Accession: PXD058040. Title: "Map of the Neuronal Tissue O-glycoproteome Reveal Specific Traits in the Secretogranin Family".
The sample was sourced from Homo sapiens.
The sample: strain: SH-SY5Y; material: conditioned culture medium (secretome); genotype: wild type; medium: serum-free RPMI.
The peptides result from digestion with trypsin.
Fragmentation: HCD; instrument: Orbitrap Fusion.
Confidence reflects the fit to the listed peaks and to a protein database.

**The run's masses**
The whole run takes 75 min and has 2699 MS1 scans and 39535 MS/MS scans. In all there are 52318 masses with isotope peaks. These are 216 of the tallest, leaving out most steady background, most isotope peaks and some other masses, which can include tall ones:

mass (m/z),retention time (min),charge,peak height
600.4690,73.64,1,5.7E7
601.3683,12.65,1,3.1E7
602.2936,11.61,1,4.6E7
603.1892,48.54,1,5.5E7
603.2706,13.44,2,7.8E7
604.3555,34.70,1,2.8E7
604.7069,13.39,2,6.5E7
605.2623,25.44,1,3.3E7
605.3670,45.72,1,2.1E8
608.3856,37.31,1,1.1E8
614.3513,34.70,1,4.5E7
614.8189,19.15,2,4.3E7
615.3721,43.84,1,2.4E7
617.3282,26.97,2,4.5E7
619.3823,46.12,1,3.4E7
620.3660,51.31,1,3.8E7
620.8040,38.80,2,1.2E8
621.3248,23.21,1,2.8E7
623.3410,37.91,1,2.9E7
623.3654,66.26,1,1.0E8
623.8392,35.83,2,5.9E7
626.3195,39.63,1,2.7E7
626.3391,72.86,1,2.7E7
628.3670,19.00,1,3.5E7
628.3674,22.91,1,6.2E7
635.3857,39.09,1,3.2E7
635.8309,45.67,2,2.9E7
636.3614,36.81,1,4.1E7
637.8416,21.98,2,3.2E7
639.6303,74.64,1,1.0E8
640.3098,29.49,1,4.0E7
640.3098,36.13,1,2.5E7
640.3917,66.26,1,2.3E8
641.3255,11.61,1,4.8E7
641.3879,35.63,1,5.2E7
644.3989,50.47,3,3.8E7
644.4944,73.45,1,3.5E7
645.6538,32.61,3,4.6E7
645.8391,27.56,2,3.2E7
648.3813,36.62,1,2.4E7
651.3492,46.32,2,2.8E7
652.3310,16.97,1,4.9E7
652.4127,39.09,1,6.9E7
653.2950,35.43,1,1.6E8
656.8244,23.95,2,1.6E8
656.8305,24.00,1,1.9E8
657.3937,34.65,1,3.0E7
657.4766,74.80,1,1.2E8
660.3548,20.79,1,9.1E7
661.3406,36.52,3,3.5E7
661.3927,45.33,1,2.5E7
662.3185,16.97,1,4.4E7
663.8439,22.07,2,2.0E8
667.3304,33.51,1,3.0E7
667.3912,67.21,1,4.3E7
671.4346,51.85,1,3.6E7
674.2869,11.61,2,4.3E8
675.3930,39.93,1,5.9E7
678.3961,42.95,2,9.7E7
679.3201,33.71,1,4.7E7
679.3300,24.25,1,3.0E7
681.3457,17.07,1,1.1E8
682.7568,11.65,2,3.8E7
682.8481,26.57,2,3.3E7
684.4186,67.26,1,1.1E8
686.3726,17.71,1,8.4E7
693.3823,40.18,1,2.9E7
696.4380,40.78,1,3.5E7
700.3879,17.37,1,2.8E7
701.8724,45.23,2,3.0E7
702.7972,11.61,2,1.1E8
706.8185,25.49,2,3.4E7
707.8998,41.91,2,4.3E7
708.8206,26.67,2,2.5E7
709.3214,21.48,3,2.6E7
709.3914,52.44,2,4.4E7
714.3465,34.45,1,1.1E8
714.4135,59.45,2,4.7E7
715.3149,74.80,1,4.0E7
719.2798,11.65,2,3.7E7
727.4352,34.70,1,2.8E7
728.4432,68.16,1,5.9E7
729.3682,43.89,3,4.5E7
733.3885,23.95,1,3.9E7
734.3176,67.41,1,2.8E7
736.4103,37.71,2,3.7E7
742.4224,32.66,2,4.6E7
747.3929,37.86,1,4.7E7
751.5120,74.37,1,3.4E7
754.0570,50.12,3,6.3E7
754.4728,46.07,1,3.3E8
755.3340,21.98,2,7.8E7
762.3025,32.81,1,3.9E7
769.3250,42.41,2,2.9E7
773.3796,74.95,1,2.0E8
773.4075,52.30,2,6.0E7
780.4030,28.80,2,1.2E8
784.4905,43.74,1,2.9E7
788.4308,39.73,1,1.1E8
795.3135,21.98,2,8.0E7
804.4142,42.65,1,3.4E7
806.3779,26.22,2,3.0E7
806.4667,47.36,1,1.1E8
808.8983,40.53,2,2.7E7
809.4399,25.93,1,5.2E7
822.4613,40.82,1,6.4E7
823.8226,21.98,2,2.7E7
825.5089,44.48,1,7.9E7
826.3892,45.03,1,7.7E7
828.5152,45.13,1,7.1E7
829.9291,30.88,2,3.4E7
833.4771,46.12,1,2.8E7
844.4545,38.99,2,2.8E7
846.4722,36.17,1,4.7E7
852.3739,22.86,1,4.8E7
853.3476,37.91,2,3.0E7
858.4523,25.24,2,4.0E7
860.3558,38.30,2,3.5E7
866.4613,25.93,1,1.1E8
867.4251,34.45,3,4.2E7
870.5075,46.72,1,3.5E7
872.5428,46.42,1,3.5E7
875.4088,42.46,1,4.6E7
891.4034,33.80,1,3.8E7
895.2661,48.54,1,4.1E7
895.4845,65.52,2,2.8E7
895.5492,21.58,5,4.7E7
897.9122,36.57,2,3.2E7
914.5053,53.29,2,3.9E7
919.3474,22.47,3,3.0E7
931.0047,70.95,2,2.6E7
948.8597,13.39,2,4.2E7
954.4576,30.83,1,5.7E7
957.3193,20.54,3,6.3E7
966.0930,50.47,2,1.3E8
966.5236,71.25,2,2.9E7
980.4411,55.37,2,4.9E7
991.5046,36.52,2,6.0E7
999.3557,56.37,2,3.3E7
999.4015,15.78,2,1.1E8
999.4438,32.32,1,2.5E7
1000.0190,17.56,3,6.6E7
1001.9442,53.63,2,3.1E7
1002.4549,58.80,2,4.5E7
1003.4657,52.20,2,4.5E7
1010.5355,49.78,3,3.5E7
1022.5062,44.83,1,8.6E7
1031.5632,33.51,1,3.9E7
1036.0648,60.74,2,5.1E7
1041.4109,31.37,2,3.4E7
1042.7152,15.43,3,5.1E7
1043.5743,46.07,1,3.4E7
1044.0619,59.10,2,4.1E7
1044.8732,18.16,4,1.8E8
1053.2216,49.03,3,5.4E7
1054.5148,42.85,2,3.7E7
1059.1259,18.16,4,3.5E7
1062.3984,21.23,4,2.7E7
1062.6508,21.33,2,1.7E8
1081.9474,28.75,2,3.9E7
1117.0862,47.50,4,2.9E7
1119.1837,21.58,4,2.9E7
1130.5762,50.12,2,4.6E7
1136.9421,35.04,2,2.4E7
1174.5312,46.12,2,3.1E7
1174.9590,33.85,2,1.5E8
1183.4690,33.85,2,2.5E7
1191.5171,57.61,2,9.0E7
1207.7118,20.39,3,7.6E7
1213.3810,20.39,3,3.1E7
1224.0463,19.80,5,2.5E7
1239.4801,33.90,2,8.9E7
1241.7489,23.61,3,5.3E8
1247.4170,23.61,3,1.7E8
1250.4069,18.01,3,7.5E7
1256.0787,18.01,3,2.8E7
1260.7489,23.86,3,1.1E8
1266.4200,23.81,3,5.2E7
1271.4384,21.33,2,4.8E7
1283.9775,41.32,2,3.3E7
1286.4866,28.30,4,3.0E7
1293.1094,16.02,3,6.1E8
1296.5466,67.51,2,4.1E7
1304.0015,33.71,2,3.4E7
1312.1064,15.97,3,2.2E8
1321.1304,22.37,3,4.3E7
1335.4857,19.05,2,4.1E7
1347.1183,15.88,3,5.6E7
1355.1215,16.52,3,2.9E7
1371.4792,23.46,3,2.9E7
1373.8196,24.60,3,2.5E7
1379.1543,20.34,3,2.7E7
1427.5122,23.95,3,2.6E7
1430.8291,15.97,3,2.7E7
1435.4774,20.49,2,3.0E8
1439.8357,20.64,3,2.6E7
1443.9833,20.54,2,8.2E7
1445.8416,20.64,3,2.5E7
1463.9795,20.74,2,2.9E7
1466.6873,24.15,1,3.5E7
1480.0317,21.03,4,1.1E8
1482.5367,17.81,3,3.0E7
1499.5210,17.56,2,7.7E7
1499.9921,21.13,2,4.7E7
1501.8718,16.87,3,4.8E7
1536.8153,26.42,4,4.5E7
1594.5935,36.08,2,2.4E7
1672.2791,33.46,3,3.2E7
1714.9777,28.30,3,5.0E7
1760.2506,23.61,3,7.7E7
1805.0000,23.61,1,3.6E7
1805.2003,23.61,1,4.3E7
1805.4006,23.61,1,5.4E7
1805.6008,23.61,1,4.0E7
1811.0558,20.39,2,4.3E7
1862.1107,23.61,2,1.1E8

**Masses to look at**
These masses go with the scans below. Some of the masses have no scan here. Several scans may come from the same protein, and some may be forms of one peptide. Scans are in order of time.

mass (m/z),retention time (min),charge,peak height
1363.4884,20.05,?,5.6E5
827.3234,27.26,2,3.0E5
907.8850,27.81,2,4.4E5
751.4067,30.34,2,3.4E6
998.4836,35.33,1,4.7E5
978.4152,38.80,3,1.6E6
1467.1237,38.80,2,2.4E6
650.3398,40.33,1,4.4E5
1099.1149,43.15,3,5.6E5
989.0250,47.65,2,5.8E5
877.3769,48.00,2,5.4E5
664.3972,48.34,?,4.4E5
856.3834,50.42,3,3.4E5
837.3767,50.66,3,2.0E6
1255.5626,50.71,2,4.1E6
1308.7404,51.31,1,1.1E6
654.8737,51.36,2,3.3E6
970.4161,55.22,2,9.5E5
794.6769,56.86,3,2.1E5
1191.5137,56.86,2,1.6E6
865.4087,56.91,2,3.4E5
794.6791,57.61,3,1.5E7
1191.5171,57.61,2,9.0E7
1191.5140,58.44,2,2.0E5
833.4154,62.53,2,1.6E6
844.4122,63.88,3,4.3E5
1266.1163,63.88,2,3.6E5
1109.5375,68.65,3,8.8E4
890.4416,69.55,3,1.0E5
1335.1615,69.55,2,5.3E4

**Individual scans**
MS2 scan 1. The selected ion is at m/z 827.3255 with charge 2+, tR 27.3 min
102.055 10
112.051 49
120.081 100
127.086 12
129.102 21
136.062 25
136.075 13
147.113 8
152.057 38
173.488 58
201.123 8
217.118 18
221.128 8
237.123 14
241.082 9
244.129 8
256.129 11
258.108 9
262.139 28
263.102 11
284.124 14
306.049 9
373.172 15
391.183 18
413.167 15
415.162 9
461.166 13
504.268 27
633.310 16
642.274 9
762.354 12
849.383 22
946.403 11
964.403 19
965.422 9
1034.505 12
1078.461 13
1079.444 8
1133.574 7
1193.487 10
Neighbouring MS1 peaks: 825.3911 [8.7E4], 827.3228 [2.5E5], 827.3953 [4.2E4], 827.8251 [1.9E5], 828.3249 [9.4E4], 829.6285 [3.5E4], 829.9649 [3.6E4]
Assignment: (-17.03)-QSFDDNDSEELEDK
Estimated probability: 0.99
Alternative assignments: none
Ions assigned: y(1) (147.113) | y(2) (262.139) | y(3) (391.183) | y(4) (504.268) | y(5) (633.310) | y(6) (762.354) | y(7) (849.383) | y(8) (964.403) | y(9) (1078.461) | y(10) (1193.487) | b(4) (461.166) | y(1)-H2O (129.102) | y(2)-H2O (244.129) | y(3)-H2O (373.172) | y(8)-H2O (946.403) | int FD (263.102) | imm E (102.055) | imm F (120.081)

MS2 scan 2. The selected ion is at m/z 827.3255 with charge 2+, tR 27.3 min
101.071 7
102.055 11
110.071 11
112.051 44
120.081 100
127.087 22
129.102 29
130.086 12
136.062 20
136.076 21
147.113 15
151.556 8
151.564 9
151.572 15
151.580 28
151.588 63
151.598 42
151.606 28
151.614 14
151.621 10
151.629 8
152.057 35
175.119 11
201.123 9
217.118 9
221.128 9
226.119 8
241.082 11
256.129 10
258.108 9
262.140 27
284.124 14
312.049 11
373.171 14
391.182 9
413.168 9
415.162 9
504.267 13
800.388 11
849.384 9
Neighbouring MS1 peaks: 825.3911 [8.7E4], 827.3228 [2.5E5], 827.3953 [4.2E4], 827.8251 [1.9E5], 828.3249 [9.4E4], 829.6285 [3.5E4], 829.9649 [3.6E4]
Same precursor as scan 1 and at about the same time. Recurring here: that scan's y(1), y(2), y(3), y(4) and y(7).
Assignment: (-17.03)-QSFDDNDSEELEDK
Estimated probability: 0.90
Alternative assignments: none
Ions assigned: y(1) (147.113) | y(2) (262.140) | y(3) (391.182) | y(4) (504.267) | y(7) (849.384) | y(1)-H2O (129.102) | y(1)-NH3 (130.086) | y(3)-H2O (373.171) | imm Q (101.071) | imm E (102.055) | imm F (120.081)

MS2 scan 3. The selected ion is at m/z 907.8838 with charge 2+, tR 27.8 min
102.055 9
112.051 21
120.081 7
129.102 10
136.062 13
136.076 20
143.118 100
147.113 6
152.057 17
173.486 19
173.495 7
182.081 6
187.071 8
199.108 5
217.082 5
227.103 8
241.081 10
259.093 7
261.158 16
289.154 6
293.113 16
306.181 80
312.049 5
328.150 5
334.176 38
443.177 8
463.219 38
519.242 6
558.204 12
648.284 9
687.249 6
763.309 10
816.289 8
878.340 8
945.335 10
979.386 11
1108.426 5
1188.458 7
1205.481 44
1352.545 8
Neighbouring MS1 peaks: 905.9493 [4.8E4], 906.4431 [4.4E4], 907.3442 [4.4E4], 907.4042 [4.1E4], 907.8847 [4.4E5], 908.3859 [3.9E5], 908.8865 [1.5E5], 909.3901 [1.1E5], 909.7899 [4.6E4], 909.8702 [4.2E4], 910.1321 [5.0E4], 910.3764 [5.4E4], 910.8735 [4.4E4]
Assignment: (+57.02)-IYEFPETDDEEENK
Estimated probability: 0.70
Alternative assignments: something else, 0.30
Ions assigned: y(1) (147.113) | y(2) (261.158) | y(4) (519.242) | y(5) (648.284) | y(6) (763.309) | y(7) (878.340) | y(8) (979.386) | y(9) (1108.426) | y(10) (1205.481) | y(11) (1352.545) | b(2) (334.176) | b(3) (463.219) | y(1)-H2O (129.102) | y(10)-NH3 (1188.458) | a(1) (143.118) | a(2) (306.181) | int PE-CO (199.108) | int TD (217.082) | int PE (227.103) | int EE-H2O (241.081) | int EE (259.093) | int YE (293.113) | int PET (328.150) | int PETD (443.177) | int PETDD (558.204) | int PETDDE (687.249) | imm E (102.055) | imm F (120.081) | imm Y (136.076)

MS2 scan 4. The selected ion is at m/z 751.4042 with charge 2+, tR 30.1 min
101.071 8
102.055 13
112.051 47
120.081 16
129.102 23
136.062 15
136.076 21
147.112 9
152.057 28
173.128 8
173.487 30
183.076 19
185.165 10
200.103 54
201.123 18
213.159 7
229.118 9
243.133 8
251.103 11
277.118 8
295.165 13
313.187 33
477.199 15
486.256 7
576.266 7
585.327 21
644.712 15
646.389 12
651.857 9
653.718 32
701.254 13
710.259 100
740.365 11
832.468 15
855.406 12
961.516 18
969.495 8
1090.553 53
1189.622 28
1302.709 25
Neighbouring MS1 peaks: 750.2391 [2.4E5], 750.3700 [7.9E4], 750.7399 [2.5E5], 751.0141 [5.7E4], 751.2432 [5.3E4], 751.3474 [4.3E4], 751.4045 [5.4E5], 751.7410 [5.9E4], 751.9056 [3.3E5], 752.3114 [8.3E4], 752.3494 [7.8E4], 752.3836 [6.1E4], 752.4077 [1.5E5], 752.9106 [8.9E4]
Assignment: AQLVEEWANSVKK
Estimated probability: 0.99
Alternative assignments: none
Ions assigned: y(1) (147.112) | y(6) (646.389) | y(7) (832.468) | y(8) (961.516) | y(9) (1090.553) | y(10) (1189.622) | y(11) (1302.709) | y(11) 2+ (651.857) | b(2) (200.103) | b(3) (313.187) | y(1)-H2O (129.102) | b(2)-NH3 (183.076) | imm Q (101.071) | imm E (102.055)

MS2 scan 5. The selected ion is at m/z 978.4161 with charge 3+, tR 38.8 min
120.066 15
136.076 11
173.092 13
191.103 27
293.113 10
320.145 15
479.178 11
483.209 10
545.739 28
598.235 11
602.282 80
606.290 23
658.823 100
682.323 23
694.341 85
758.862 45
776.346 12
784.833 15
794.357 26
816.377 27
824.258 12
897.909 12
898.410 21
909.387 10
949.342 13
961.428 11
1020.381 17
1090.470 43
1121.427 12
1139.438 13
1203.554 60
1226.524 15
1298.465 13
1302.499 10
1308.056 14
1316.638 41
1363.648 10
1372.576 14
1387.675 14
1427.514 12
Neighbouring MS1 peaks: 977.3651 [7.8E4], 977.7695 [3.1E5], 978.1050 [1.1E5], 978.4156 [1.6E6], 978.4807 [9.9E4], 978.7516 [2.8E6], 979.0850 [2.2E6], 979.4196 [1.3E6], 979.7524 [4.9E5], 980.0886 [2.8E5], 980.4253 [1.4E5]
Assignment: HLEPEPEEEIIAEDYDDDPVDYEAT
Estimated probability: 0.99
Alternative assignments: none
Ions assigned: y(1) (120.066) | y(2) (191.103) | y(3) (320.145) | y(4) (483.209) | y(5) (598.235) | y(7) (794.357) | y(8) (909.387) | y(10) (1139.438) | y(11) (1302.499) | b(5) (606.290) | b(8) (961.428) | b(9) (1090.470) | b(9) 2+ (545.739) | b(10) (1203.554) | b(10) 2+ (602.282) | b(11) (1316.638) | b(11) 2+ (658.823) | b(12) (1387.675) | b(12) 2+ (694.341) | b(13) 2+ (758.862) | b(14) 2+ (816.377) | b(15) 2+ (897.909) | y(2)-H2O (173.092) | y(7)-H2O (776.346) | y(10)-H2O (1121.427) | int YE (293.113) | int AEDY (479.178) | imm Y (136.076) | b(15) 2+ iso1 (898.410)

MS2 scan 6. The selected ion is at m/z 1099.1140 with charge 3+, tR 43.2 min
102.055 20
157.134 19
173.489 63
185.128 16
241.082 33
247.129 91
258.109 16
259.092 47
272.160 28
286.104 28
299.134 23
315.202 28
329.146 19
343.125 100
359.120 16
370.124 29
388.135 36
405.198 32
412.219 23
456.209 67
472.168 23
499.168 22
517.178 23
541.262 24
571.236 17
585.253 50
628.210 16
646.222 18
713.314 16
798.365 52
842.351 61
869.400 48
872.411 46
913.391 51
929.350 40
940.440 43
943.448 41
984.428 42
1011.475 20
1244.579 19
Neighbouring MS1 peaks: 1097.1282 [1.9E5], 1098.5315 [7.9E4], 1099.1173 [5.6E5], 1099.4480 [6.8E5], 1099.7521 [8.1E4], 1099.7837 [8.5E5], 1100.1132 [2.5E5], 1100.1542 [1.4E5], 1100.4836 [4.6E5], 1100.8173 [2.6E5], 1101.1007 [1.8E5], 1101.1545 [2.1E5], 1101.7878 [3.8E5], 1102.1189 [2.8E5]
Assignment: EEEEEEEQPITEPSSEEEREDDASC(+57.02)QGK
Estimated probability: 0.60
Alternative assignments: something else, 0.40
Ions assigned: b(2) (259.092) | b(3) (388.135) | b(4) (517.178) | b(5) (646.222) | b(2)-H2O (241.082) | b(3)-H2O (370.124) | b(4)-H2O (499.168) | b(5)-H2O (628.210) | a(1) (102.055)

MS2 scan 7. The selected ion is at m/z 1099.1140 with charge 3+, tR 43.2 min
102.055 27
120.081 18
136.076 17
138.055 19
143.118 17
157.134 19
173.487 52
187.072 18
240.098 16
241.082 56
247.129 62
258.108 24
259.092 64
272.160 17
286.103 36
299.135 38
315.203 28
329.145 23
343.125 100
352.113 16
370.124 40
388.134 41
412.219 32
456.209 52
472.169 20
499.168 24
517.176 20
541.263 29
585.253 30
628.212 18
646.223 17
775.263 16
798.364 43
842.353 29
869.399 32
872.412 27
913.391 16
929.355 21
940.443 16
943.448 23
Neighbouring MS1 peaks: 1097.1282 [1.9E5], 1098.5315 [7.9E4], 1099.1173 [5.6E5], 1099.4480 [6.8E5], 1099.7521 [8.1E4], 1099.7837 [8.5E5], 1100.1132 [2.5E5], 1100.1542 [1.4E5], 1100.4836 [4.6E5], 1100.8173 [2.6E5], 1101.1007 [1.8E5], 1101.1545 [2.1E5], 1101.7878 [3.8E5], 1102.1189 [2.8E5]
Assignment: EEEEEEEQPITEPSSEEEREDDASC(+57.02)QGK
Estimated probability: 0.60
Alternative assignments: something else, 0.40
Ions assigned: b(2) (259.092) | b(3) (388.134) | b(4) (517.176) | b(5) (646.223) | b(6) (775.263) | b(2)-H2O (241.082) | b(3)-H2O (370.124) | b(4)-H2O (499.168) | b(5)-H2O (628.212) | a(1) (102.055)

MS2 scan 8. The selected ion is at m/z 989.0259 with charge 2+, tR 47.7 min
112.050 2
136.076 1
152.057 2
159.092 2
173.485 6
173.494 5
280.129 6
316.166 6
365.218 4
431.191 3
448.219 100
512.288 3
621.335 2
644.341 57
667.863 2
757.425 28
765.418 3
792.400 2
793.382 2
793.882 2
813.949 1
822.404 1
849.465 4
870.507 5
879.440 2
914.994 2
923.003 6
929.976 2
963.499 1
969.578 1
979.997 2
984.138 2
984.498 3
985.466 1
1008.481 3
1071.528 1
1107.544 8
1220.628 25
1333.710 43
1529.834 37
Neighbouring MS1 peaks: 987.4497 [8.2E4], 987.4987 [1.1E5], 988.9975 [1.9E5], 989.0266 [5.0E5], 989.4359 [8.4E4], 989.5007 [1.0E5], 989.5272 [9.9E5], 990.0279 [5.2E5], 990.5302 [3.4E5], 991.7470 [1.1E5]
Assignment: HIADLAGNSEVILPVPAFN
Estimated probability: 0.99
Alternative assignments: none
Ions assigned: y(2) (280.129) | y(4) (448.219) | y(6) (644.341) | y(7) (757.425) | y(8) (870.507) | y(9) (969.578) | b(6) (621.335) | b(8) (792.400) | b(9) (879.440) | b(10) (1008.481) | b(11) (1107.544) | b(12) (1220.628) | b(13) (1333.710) | b(15) (1529.834) | b(15) 2+ (765.418) | b(16) 2+ (813.949) | b(17) 2+ (849.465) | b(18) 2+ (923.003) | y(4)-NH3 (431.191) | int PAF (316.166) | int PVPA (365.218) | int PVPAF (512.288)

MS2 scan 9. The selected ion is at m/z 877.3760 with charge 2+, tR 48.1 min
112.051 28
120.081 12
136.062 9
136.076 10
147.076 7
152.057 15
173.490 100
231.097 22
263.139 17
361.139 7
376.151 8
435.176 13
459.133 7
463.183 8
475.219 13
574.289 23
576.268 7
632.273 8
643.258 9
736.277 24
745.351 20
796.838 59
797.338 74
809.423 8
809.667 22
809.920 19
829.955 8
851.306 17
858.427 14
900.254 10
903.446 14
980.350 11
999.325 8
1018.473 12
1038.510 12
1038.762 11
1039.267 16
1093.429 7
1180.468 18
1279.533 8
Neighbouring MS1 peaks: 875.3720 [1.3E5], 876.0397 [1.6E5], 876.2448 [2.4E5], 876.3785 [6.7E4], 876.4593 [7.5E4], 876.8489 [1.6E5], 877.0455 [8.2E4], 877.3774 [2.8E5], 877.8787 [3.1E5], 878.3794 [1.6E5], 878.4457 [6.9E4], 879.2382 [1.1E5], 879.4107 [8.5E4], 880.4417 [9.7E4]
Assignment: DYPVVSIEDPFDQDD
Estimated probability: 0.99
Alternative assignments: none
Ions assigned: y(6) (736.277) | y(7) (851.306) | y(8) (980.350) | y(9) (1093.429) | y(10) (1180.468) | y(11) (1279.533) | b(3) (376.151) | b(4) (475.219) | b(5) (574.289) | b(8) (903.446) | b(9) (1018.473) | imm F (120.081) | imm Y (136.076)

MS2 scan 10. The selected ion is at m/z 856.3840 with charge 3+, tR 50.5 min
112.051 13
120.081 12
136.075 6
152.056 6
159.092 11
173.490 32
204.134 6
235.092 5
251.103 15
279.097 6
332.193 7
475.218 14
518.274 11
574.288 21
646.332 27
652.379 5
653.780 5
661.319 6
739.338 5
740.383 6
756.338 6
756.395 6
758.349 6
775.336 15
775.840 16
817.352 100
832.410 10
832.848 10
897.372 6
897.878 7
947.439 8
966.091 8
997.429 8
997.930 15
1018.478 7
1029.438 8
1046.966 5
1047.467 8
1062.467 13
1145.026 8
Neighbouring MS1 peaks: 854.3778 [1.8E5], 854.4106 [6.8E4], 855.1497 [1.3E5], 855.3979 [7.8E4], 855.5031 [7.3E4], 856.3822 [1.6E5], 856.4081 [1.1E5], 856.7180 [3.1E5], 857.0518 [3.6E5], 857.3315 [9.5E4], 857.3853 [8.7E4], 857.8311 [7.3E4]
Assignment: unidentified

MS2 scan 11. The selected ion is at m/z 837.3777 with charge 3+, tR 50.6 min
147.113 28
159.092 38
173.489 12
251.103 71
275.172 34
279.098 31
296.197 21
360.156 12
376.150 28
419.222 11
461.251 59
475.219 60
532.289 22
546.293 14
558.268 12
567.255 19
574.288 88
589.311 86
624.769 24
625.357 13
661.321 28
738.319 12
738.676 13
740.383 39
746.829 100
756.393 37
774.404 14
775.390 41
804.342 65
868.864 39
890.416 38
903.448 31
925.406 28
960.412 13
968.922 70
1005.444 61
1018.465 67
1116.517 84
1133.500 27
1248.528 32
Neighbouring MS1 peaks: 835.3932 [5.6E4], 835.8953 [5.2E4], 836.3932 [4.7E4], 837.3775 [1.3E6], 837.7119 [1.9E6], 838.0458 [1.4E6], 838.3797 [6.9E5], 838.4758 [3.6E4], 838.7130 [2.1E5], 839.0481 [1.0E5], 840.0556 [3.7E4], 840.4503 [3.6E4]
Relative to scan 9, the neutral mass is about 756.37 Da heavier. Recurring here: scan 9's b(3), b(4), b(5), b(8) and b(9).
Assignment: DYPVVSIEDPFDQDDWGAWQK
Estimated probability: 0.99
Alternative assignments: none
Ions assigned: y(1) (147.113) | y(2) (275.172) | y(3) (461.251) | y(4) (532.289) | y(5) (589.311) | y(6) (775.390) | y(7) (890.416) | y(8) (1005.444) | y(9) (1133.500) | y(9) 2+ (567.255) | y(10) (1248.528) | y(10) 2+ (624.769) | y(12) 2+ (746.829) | y(13) 2+ (804.342) | y(14) 2+ (868.864) | y(15) 2+ (925.406) | y(16) 2+ (968.922) | y(19) 2+ (1116.517) | b(2) (279.098) | b(3) (376.150) | b(4) (475.219) | b(5) (574.288) | b(6) (661.321) | b(7) (774.404) | b(8) (903.448) | b(9) (1018.465) | y(12)-NH3 2+ (738.319) | y(16)-NH3 2+ (960.412) | b(7)-H2O (756.393) | a(2) (251.103) | a(5) (546.293) | int PVV (296.197) | int DPF (360.156) | int PVVSIE (625.357) | imm W (159.092)

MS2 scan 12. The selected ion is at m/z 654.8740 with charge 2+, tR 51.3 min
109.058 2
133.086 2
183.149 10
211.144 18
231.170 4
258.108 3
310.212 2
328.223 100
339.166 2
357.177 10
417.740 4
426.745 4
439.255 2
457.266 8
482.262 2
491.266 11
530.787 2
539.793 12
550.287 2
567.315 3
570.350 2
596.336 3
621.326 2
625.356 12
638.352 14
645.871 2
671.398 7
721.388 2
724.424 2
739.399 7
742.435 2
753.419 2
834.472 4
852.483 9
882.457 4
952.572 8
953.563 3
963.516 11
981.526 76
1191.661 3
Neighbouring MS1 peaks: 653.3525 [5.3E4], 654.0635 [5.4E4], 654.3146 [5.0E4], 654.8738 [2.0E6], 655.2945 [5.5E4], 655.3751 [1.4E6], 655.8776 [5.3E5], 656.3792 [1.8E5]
Assignment: QEVPLATLEPLV
Estimated probability: 0.99
Alternative assignments: none
Ions assigned: y(2) (231.170) | y(3) (328.223) | y(4) (457.266) | y(5) (570.350) | y(6) (671.398) | y(7) (742.435) | y(9) (952.572) | b(2) (258.108) | b(3) (357.177) | b(5) (567.315) | b(6) (638.352) | b(7) (739.399) | b(8) (852.483) | b(9) (981.526) | b(11) (1191.661) | y(3)-H2O (310.212) | y(4)-H2O (439.255) | y(7)-H2O (724.424) | b(3)-H2O (339.166) | b(5)-NH3 (550.287) | b(6)-NH3 (621.326) | b(7)-H2O (721.388) | b(8)-H2O (834.472) | b(9)-H2O (963.516) | precursor-H2O 2+ (645.871) | int PL-CO (183.149) | int PL (211.144) | int PLATLE (625.356)

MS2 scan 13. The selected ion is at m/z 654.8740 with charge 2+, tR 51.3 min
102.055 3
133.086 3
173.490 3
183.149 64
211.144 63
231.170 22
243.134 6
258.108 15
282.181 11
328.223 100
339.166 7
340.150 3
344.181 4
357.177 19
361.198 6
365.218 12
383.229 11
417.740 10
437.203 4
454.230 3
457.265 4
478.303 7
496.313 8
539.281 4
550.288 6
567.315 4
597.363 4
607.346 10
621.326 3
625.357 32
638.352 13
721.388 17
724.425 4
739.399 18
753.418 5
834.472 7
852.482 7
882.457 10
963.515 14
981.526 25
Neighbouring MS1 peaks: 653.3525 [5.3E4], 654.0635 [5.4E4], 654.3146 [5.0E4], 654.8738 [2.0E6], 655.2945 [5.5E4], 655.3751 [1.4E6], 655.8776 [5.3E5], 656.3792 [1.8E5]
Same precursor as scan 12 and at about the same time. The peaks in common include scan 12's b(5), b(6), b(7), b(8), b(9), y(2), y(3) and y(4).
Assignment: QEVPLATLEPLV
Estimated probability: 0.99
Alternative assignments: none
Ions assigned: y(2) (231.170) | y(3) (328.223) | y(4) (457.265) | b(2) (258.108) | b(3) (357.177) | b(4) (454.230) | b(5) (567.315) | b(6) (638.352) | b(7) (739.399) | b(8) (852.482) | b(9) (981.526) | y(7)-H2O (724.425) | b(3)-H2O (339.166) | b(3)-NH3 (340.150) | b(4)-NH3 (437.203) | b(5)-NH3 (550.288) | b(6)-NH3 (621.326) | b(7)-H2O (721.388) | b(8)-H2O (834.472) | b(9)-H2O (963.515) | int PL-CO (183.149) | int PL (211.144) | int LE (243.134) | int PLA (282.181) | int TLE (344.181) | int PLAT (383.229) | int PLATL (496.313) | int PLATLE (625.357) | imm E (102.055)

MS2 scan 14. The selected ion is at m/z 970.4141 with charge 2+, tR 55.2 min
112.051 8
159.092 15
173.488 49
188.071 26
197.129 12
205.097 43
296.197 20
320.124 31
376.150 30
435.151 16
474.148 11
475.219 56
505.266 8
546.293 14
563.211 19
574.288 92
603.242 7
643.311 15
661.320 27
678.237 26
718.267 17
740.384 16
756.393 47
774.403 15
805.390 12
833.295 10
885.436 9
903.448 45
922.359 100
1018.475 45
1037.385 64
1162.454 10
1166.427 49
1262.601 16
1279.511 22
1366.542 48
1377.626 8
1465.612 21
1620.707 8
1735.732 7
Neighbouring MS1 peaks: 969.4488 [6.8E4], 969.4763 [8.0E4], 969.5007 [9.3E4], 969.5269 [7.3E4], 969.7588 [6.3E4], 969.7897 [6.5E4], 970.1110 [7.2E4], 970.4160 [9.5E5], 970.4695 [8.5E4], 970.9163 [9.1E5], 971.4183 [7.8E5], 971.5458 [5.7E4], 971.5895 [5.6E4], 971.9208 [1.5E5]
Compared with scan 9, this peptide measures about 186.08 Da heavier. The peaks in common include scan 9's b(3), b(4), b(5), b(8) and b(9). Shifted by that mass: scan 9's y(6) to 922.359 (y(7) here), y(7) to 1037.385 (y(8) here), y(8) to 1166.427 (y(9) here), y(9) to 1279.511 (y(10) here), y(10) to 1366.542 (y(11) here).
Assignment: DYPVVSIEDPFDQDDW
Estimated probability: 0.99
Alternative assignments: none
Ions assigned: y(1) (205.097) | y(2) (320.124) | y(3) (435.151) | y(4) (563.211) | y(5) (678.237) | y(7) (922.359) | y(8) (1037.385) | y(9) (1166.427) | y(10) (1279.511) | y(11) (1366.542) | y(12) (1465.612) | b(3) (376.150) | b(4) (475.219) | b(5) (574.288) | b(6) (661.320) | b(7) (774.403) | b(8) (903.448) | b(9) (1018.475) | b(11) (1262.601) | b(12) (1377.626) | b(14) (1620.707) | b(15) (1735.732) | b(6)-H2O (643.311) | b(7)-H2O (756.393) | b(8)-H2O (885.436) | a(5) (546.293) | int PV (197.129) | int PVV (296.197) | int DQDD (474.148) | int PFDQD (603.242) | int PFDQDD (718.267) | imm W (159.092)

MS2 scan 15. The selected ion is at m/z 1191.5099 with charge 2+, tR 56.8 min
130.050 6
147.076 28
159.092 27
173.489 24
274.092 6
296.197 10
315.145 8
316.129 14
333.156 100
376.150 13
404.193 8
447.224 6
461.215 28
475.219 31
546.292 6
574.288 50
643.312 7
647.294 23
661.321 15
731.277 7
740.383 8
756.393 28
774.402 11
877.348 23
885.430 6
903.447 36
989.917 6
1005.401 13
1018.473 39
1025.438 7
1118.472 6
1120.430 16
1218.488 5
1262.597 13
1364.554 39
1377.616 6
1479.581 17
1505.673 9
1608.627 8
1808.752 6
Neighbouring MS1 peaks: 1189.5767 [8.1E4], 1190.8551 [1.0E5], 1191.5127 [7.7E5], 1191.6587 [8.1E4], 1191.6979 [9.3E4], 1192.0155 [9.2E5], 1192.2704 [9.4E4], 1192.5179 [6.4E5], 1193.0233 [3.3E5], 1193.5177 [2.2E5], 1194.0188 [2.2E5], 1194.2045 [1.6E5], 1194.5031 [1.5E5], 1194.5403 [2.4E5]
Compared with scan 11, the neutral mass is about 128.11 Da lighter. Shared peaks include scan 11's b(3), b(4), b(5), b(6), b(7), b(8) and b(9). Moved by the same mass: scan 11's y(4) to 404.193 (y(3) here), y(5) to 461.215 (y(4) here), y(6) to 647.294 (y(5) here), y(8) to 877.348 (y(7) here), y(9) to 1005.401 (y(8) here).
Assignment: DYPVVSIEDPFDQDDWGAWQ
Estimated probability: 0.99
Alternative assignments: none
Ions assigned: y(1) (147.076) | y(2) (333.156) | y(3) (404.193) | y(4) (461.215) | y(5) (647.294) | y(7) (877.348) | y(8) (1005.401) | y(9) (1120.430) | y(11) (1364.554) | y(12) (1479.581) | y(13) (1608.627) | y(15) (1808.752) | b(3) (376.150) | b(4) (475.219) | b(5) (574.288) | b(6) (661.321) | b(7) (774.402) | b(8) (903.447) | b(9) (1018.473) | b(11) (1262.597) | b(12) (1377.616) | b(13) (1505.673) | y(1)-NH3 (130.050) | y(2)-H2O (315.145) | y(2)-NH3 (316.129) | b(6)-H2O (643.312) | b(7)-H2O (756.393) | b(8)-H2O (885.430) | a(4) (447.224) | a(5) (546.292) | int PVV (296.197) | imm W (159.092)

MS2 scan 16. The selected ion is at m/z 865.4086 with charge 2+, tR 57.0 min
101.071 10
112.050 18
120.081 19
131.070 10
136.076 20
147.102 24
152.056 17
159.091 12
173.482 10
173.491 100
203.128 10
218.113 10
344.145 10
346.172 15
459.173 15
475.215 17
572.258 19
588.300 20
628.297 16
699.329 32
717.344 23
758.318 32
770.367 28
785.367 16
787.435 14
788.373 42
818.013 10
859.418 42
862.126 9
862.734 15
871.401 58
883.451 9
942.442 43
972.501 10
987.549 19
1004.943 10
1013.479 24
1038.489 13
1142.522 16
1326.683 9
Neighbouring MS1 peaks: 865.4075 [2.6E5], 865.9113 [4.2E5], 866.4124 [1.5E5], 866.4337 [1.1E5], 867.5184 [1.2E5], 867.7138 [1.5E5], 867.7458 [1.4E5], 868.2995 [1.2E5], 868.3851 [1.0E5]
Assignment: DDIDLDALAAEIEGAGAA
Estimated probability: 0.99
Alternative assignments: none
Ions assigned: y(3) (218.113) | y(5) (346.172) | y(6) (475.215) | y(7) (588.300) | y(8) (717.344) | y(9) (788.373) | y(10) (859.418) | y(11) (972.501) | b(3) (344.145) | b(4) (459.173) | b(5) (572.258) | b(7) (758.318) | b(8) (871.401) | b(9) (942.442) | b(10) (1013.479) | b(11) (1142.522) | y(8)-H2O (699.329) | y(9)-H2O (770.367)

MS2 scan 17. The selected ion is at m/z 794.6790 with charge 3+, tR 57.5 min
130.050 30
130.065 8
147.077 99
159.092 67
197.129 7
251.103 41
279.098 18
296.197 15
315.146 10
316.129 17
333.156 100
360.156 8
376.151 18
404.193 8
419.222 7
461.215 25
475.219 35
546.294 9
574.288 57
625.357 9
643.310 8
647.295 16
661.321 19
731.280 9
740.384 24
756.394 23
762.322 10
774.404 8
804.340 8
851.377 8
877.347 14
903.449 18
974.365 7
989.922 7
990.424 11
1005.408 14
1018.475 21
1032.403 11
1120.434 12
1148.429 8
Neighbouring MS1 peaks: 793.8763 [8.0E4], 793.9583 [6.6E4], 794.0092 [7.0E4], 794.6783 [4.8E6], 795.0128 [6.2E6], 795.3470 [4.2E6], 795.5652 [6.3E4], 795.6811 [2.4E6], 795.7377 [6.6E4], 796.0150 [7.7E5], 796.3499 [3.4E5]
The same neutral mass as scan 15, in a different charge state. Recurring here: that scan's y(1), y(2), y(3), y(4), y(5), y(7), y(8) and y(9).
Assignment: DYPVVSIEDPFDQDDWGAWQ
Estimated probability: 0.99
Alternative assignments: none
Ions assigned: y(1) (147.077) | y(2) (333.156) | y(3) (404.193) | y(4) (461.215) | y(5) (647.295) | y(6) (762.322) | y(7) (877.347) | y(8) (1005.408) | y(9) (1120.434) | b(2) (279.098) | b(3) (376.151) | b(4) (475.219) | b(5) (574.288) | b(6) (661.321) | b(7) (774.404) | b(8) (903.449) | b(9) (1018.475) | y(1)-NH3 (130.050) | y(2)-H2O (315.146) | y(2)-NH3 (316.129) | b(6)-H2O (643.310) | b(7)-H2O (756.394) | a(2) (251.103) | a(5) (546.294) | int PV (197.129) | int PVV (296.197) | int DPF (360.156) | int PVVSIE (625.357) | imm W (159.092)

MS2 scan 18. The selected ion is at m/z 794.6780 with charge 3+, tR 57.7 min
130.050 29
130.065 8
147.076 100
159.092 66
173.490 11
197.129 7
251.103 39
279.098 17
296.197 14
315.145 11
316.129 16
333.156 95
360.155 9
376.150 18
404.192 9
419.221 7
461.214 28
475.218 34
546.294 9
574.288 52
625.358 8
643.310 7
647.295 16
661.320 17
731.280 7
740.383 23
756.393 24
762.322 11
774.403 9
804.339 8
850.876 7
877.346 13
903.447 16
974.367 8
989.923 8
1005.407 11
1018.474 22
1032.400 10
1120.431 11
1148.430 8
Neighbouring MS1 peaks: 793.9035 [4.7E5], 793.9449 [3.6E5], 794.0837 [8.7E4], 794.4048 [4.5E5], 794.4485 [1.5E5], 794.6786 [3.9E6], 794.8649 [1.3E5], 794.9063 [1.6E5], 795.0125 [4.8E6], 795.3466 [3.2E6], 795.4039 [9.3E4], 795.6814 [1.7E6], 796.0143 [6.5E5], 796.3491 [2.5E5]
Same precursor as scan 17 and at about the same time. Shared peaks include scan 17's y(2), y(3), y(4), y(5), y(6), y(7), y(8) and y(9).
Assignment: DYPVVSIEDPFDQDDWGAWQ
Estimated probability: 0.99
Alternative assignments: none
Ions assigned: y(1) (147.076) | y(2) (333.156) | y(3) (404.192) | y(4) (461.214) | y(5) (647.295) | y(6) (762.322) | y(7) (877.346) | y(8) (1005.407) | y(9) (1120.431) | b(2) (279.098) | b(3) (376.150) | b(4) (475.218) | b(5) (574.288) | b(6) (661.320) | b(7) (774.403) | b(8) (903.447) | b(9) (1018.474) | y(1)-NH3 (130.050) | y(2)-H2O (315.145) | y(2)-NH3 (316.129) | b(6)-H2O (643.310) | b(7)-H2O (756.393) | a(2) (251.103) | a(5) (546.294) | int PV (197.129) | int PVV (296.197) | int DPF (360.155) | int PVVSIE (625.358) | imm W (159.092)

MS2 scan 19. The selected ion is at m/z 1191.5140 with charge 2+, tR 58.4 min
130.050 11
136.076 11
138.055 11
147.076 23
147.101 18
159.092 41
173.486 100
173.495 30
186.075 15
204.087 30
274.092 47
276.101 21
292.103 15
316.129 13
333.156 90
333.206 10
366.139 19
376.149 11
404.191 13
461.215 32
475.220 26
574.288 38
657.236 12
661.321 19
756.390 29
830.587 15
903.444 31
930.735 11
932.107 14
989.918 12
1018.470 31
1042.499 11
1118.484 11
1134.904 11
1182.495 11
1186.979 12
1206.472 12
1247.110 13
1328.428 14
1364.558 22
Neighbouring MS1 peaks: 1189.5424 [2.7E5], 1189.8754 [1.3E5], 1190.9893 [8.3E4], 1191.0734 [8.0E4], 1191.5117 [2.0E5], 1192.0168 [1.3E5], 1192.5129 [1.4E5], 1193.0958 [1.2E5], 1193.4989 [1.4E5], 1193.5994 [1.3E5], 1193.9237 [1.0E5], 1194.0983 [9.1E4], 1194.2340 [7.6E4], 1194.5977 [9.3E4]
Same neutral mass as scan 18, at another charge. Shared peaks include that scan's b(5), b(6), b(8), b(9), y(1), y(2), y(3) and y(4).
Assignment: DYPVVSIEDPFDQDDWGAWQ
Estimated probability: 0.99
Alternative assignments: none
Ions assigned: y(1) (147.076) | y(2) (333.156) | y(3) (404.191) | y(4) (461.215) | y(11) (1364.558) | b(3) (376.149) | b(4) (475.220) | b(5) (574.288) | b(6) (661.321) | b(8) (903.444) | b(9) (1018.470) | y(1)-NH3 (130.050) | y(2)-NH3 (316.129) | b(7)-H2O (756.390) | precursor-H2O 2+ (1182.495) | imm Y (136.076) | imm W (159.092)

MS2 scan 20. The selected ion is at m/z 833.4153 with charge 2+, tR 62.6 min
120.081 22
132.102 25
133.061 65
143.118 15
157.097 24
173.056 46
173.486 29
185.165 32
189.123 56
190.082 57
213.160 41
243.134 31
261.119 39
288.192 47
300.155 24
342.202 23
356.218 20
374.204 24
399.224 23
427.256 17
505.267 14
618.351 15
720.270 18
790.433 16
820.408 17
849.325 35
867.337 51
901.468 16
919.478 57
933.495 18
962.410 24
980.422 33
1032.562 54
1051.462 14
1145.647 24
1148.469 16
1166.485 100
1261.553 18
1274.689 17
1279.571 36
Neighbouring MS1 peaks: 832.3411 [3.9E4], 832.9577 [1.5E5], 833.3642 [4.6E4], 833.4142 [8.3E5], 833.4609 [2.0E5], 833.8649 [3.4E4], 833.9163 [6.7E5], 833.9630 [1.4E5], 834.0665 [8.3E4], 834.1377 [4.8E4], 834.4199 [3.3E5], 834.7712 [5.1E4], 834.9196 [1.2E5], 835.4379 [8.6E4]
Assignment: SGETEDTFIADLVVGL
Estimated probability: 0.99
Alternative assignments: none
Ions assigned: y(1) (132.102) | y(2) (189.123) | y(3) (288.192) | b(7) (720.270) | b(8) (867.337) | b(9) (980.422) | b(10) (1051.462) | b(11) (1166.485) | b(12) (1279.571) | b(8)-H2O (849.325) | b(9)-H2O (962.410) | b(11)-H2O (1148.469) | b(12)-H2O (1261.553) | int IAD (300.155) | int ADLV (399.224) | int DLVV (427.256) | imm F (120.081)

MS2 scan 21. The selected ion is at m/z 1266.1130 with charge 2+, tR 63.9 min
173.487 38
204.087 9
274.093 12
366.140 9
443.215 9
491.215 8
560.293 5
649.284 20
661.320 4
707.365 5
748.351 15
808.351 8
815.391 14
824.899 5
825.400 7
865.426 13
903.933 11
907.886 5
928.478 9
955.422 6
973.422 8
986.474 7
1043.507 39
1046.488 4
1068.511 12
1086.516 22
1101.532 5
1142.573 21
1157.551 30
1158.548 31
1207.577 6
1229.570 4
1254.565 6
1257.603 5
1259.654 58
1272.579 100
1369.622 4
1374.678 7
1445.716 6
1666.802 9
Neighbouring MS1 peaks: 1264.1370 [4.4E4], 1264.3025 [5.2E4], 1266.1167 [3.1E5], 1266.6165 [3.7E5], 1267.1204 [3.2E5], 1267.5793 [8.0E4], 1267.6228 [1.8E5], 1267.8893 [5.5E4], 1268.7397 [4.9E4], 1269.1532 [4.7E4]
Assignment: EPPPEFEFIADPPSISAFDLDVV
Estimated probability: 0.90
Alternative assignments: none
Ions assigned: y(5) (560.293) | y(6) (707.365) | y(8) (865.426) | y(12) (1259.654) | y(13) (1374.678) | y(14) (1445.716) | b(8) (973.422) | b(9) (1086.516) | b(10) (1157.551) | b(11) (1272.579) | b(12) (1369.622) | b(15) (1666.802) | b(7)-H2O (808.351) | b(8)-H2O (955.422) | b(9)-H2O (1068.511) | b(11)-H2O (1254.565) | precursor-NH3 2+ (1257.603) | int DLDV (443.215) | int FDLD (491.215) | b(10) iso1 (1158.548)

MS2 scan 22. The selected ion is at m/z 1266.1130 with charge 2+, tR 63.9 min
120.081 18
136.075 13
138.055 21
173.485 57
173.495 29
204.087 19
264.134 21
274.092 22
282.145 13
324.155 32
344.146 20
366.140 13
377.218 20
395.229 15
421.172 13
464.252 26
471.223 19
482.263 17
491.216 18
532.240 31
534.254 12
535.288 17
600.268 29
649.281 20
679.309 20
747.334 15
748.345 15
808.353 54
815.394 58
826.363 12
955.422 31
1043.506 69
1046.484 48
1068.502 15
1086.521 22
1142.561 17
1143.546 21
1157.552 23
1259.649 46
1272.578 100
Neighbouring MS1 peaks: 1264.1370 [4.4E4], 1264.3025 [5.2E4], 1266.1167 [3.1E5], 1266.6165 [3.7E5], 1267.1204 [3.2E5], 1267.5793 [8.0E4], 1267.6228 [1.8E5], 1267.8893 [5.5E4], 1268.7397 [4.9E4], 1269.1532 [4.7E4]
The same precursor as scan 21 and at about the same time. The peaks in common include that scan's b(9), b(10), b(11) and y(12).
Assignment: EPPPEFEFIADPPSISAFDLDVV
Estimated probability: 0.60
Alternative assignments: something else, 0.40
Ions assigned: y(12) (1259.649) | b(3) (324.155) | b(7) (826.363) | b(9) (1086.521) | b(10) (1157.552) | b(11) (1272.578) | b(5)-H2O (532.240) | b(6)-H2O (679.309) | b(7)-H2O (808.353) | b(8)-H2O (955.422) | b(9)-H2O (1068.502) | int PPS-H2O (264.134) | int PPS (282.145) | int DLD (344.146) | int PPSI (395.229) | int SAFD (421.172) | int PPEF (471.223) | int PPSIS (482.263) | int FDLD (491.216) | int PPEFE (600.268) | int PPEFEF (747.334) | imm F (120.081)

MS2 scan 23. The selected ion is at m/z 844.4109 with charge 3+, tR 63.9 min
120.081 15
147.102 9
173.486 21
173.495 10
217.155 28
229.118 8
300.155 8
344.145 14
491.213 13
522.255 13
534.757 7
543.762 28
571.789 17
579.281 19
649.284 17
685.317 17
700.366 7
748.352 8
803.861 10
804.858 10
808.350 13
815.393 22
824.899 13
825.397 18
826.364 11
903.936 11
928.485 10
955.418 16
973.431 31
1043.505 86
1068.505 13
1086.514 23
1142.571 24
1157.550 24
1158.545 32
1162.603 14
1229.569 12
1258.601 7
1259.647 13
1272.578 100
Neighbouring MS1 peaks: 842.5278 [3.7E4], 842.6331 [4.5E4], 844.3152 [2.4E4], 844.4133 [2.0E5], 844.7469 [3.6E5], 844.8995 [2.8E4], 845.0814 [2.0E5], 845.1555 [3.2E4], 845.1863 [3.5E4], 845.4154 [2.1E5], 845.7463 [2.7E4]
Same neutral mass as scan 21, at another charge and at about the same time. The peaks in common include that scan's b(8), b(9), b(10), b(11) and y(12).
Assignment: EPPPEFEFIADPPSISAFDLDVV
Estimated probability: 0.90
Alternative assignments: none
Ions assigned: y(2) (217.155) | y(11) (1162.603) | y(12) (1259.647) | b(7) (826.364) | b(8) (973.431) | b(9) (1086.514) | b(10) (1157.550) | b(11) (1272.578) | b(7)-H2O (808.350) | b(8)-H2O (955.418) | b(9)-H2O (1068.505) | int IAD (300.155) | int DLD (344.145) | int FDLD (491.213) | imm F (120.081) | b(10) iso1 (1158.545)

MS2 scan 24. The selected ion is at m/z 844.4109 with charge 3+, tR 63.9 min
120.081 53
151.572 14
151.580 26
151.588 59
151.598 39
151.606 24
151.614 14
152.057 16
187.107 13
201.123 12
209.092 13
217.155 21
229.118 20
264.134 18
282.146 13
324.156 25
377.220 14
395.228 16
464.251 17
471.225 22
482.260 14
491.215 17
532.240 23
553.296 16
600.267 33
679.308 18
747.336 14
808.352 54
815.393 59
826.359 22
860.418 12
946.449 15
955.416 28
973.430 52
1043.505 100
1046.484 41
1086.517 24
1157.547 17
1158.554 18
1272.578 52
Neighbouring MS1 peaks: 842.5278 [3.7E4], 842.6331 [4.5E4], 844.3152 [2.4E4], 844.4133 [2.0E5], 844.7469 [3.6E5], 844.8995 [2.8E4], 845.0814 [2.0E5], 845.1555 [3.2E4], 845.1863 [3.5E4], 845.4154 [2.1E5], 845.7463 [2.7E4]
Same precursor as scan 23 and at about the same time. Recurring here: scan 23's b(7), b(8), b(9), b(10), b(11) and y(2).
Assignment: EPPPEFEFIADPPSISAFDLDVV
Estimated probability: 0.90
Alternative assignments: none
Ions assigned: y(2) (217.155) | b(3) (324.156) | b(7) (826.359) | b(8) (973.430) | b(9) (1086.517) | b(10) (1157.547) | b(11) (1272.578) | b(2)-H2O (209.092) | b(5)-H2O (532.240) | b(6)-H2O (679.308) | b(7)-H2O (808.352) | b(8)-H2O (955.416) | int PPS-H2O (264.134) | int PPS (282.146) | int PPSI (395.228) | int PPEF (471.225) | int PPSIS (482.260) | int FDLD (491.215) | int PPSISA (553.296) | int PPEFE (600.267) | int PPEFEF (747.336) | imm F (120.081) | b(10) iso1 (1158.554)

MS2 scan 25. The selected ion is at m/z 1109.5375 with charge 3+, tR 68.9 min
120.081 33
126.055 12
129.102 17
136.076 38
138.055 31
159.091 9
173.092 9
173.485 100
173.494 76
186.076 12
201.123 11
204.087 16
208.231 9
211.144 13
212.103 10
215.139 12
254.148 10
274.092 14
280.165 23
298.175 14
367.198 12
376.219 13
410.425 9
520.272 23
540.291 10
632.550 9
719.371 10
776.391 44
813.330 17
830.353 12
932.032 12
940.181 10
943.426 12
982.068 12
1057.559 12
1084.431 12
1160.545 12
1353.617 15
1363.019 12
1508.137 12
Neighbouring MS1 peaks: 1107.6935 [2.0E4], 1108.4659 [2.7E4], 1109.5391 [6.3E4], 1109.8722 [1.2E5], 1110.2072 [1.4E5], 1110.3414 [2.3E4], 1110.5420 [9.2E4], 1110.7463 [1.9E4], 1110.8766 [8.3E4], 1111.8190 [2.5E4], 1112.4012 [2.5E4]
Assignment: ATGEDENILFSPLSIALAMGMM(+15.99)ELGAQGSTQK
Estimated probability: 0.50
Alternative assignments: ATGEDENILFSPLSIALAMGM(+15.99)MELGAQGSTQK, 0.40
The site of the modification is ambiguous.
Ions assigned (best match): y(3) (376.219) | y(5) (520.272) | y(7) (719.371) | y(8) (776.391) | y(13) (1353.617) | b(2) (173.092) | b(8) (830.353) | b(9) (943.426) | y(1)-H2O (129.102) | b(3)-H2O (212.103) | b(8)-NH3 (813.330) | int SPL-H2O (280.165) | int SPL (298.175) | imm F (120.081)

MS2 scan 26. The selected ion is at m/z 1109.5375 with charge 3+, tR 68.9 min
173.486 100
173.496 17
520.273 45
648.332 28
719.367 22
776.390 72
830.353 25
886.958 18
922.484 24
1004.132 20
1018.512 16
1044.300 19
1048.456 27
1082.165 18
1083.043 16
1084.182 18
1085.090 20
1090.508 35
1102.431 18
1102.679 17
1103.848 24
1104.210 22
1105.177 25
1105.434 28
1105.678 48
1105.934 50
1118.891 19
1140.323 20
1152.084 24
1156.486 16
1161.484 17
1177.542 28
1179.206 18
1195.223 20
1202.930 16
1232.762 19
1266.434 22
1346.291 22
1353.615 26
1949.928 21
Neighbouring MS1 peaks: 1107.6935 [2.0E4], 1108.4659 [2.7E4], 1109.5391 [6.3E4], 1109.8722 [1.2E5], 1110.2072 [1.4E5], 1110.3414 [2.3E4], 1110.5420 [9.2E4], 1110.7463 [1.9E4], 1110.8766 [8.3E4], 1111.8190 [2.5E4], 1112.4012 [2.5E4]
Assignment: ATGEDENILFSPLSIALAMGMM(+15.99)ELGAQGSTQK
Estimated probability: 0.50
Alternative assignments: ATGEDENILFSPLSIALAMGM(+15.99)MELGAQGSTQK, 0.40
The site of the modification is ambiguous.
Ions assigned (best match): y(5) (520.273) | y(6) (648.332) | y(7) (719.367) | y(8) (776.390) | y(10) (1018.512) | y(13) (1353.615) | b(8) (830.353) | b(10) (1090.508) | b(11) (1177.542)

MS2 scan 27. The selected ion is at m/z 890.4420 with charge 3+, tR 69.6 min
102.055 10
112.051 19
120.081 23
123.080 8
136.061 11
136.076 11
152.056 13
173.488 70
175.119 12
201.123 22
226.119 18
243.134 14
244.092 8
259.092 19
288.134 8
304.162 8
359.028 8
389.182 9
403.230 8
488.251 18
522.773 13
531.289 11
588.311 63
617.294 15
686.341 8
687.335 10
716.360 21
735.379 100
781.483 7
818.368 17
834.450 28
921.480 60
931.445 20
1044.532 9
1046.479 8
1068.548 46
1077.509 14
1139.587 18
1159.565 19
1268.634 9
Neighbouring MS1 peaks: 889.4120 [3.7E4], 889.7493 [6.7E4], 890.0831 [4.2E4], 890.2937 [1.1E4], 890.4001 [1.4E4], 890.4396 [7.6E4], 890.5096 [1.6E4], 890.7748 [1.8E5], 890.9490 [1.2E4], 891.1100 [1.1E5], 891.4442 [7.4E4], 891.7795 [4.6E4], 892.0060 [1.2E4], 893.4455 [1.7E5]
Assignment: N(+0.98)LPQYVSNELLEEAFSVFGQVER
Estimated probability: 0.90
Alternative assignments: NLPQ(+0.98)YVSNELLEEAFSVFGQVER, 0.05
The site of the modification is ambiguous.
Ions assigned (best match): y(1) (175.119) | y(2) (304.162) | y(3) (403.230) | y(4) (531.289) | y(5) (588.311) | y(6) (735.379) | y(7) (834.450) | y(8) (921.480) | y(9) (1068.548) | y(10) (1139.587) | y(11) (1268.634) | b(5) (617.294) | b(6) (716.360) | b(9) (1046.479) | b(10) (1159.565) | a(2) (201.123) | int PQ (226.119) | int EL (243.134) | int NE (244.092) | int EE (259.092) | int PQY (389.182) | int PQYV (488.251) | imm E (102.055) | imm F (120.081) | imm Y (136.076)

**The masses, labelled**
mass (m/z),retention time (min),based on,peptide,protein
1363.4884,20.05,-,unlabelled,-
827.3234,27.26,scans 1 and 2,(-17.03)-QSFDDNDSEELEDK,EIF5B
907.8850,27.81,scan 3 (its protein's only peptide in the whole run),(+57.02)-IYEFPETDDEEENK (uncertain),"SEPTIN7, if the peptide is right (rests on one peptide)"
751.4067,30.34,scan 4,AQLVEEWANSVKK,SERPINI1
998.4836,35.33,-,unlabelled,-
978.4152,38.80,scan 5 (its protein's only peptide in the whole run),HLEPEPEEEIIAEDYDDDPVDYEAT,PQBP1 (rests on one peptide)
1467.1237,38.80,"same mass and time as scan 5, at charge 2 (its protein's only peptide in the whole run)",HLEPEPEEEIIAEDYDDDPVDYEAT,PQBP1 (rests on one peptide)
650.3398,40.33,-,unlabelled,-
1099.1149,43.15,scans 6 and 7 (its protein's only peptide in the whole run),EEEEEEEQPITEPSSEEEREDDASC(+57.02)QGK (uncertain),"FHOD3, if the peptide is right (rests on one peptide)"
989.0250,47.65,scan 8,HIADLAGNSEVILPVPAFN,ENO1
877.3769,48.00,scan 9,DYPVVSIEDPFDQDD,ENO1 (or a close relative)
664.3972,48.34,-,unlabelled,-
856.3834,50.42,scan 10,unlabelled,-
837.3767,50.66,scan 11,DYPVVSIEDPFDQDDWGAWQK,ENO1
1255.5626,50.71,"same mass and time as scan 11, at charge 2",DYPVVSIEDPFDQDDWGAWQK,ENO1
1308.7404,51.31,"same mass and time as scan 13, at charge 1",QEVPLATLEPLV,SERPINI1
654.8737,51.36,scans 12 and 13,QEVPLATLEPLV,SERPINI1
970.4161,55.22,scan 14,DYPVVSIEDPFDQDDW,ENO1 (or a close relative)
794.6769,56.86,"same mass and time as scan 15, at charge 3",DYPVVSIEDPFDQDDWGAWQ,ENO1
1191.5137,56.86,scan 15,DYPVVSIEDPFDQDDWGAWQ,ENO1
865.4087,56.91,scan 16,DDIDLDALAAEIEGAGAA,EIF5B
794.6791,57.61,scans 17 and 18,DYPVVSIEDPFDQDDWGAWQ,ENO1
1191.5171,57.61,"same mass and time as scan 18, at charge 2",DYPVVSIEDPFDQDDWGAWQ,ENO1
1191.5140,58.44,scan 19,DYPVVSIEDPFDQDDWGAWQ,ENO1
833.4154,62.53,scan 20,SGETEDTFIADLVVGL,ENO1 (or a close relative)
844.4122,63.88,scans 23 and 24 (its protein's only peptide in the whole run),EPPPEFEFIADPPSISAFDLDVV,SF3A1 (rests on one peptide)
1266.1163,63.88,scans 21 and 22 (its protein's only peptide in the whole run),EPPPEFEFIADPPSISAFDLDVV,SF3A1 (rests on one peptide)
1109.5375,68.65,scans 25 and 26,ATGEDENILFSPLSIALAMGMM(+15.99)ELGAQGSTQK (site uncertain),SERPINI1
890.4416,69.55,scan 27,N(+0.98)LPQYVSNELLEEAFSVFGQVER (site uncertain),NONO
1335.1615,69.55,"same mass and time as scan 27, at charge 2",N(+0.98)LPQYVSNELLEEAFSVFGQVER (site uncertain),NONO

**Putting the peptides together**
- Scans 1, 2 and 16: 2 peptides of Eukaryotic translation initiation factor 5B (EIF5B, O60841). These scans cover residues 15-32 and 106-119 of its 1220 residues.
- Scans 4, 12, 13, 25 and 26: 3 peptides of Neuroserpin (SERPINI1, Q99574). These scans cover residues 39-70, 260-271 and 273-285 of its 410 residues.
- Scans 8, 9, 11, 14, 15, 17, 18, 19 and 20: 6 peptides of Alpha-enolase (ENO1, P06733). These scans cover residues 133-151, 286-306 and 373-388 of its 434 residues. 3 of the peptides could also come from a close relative.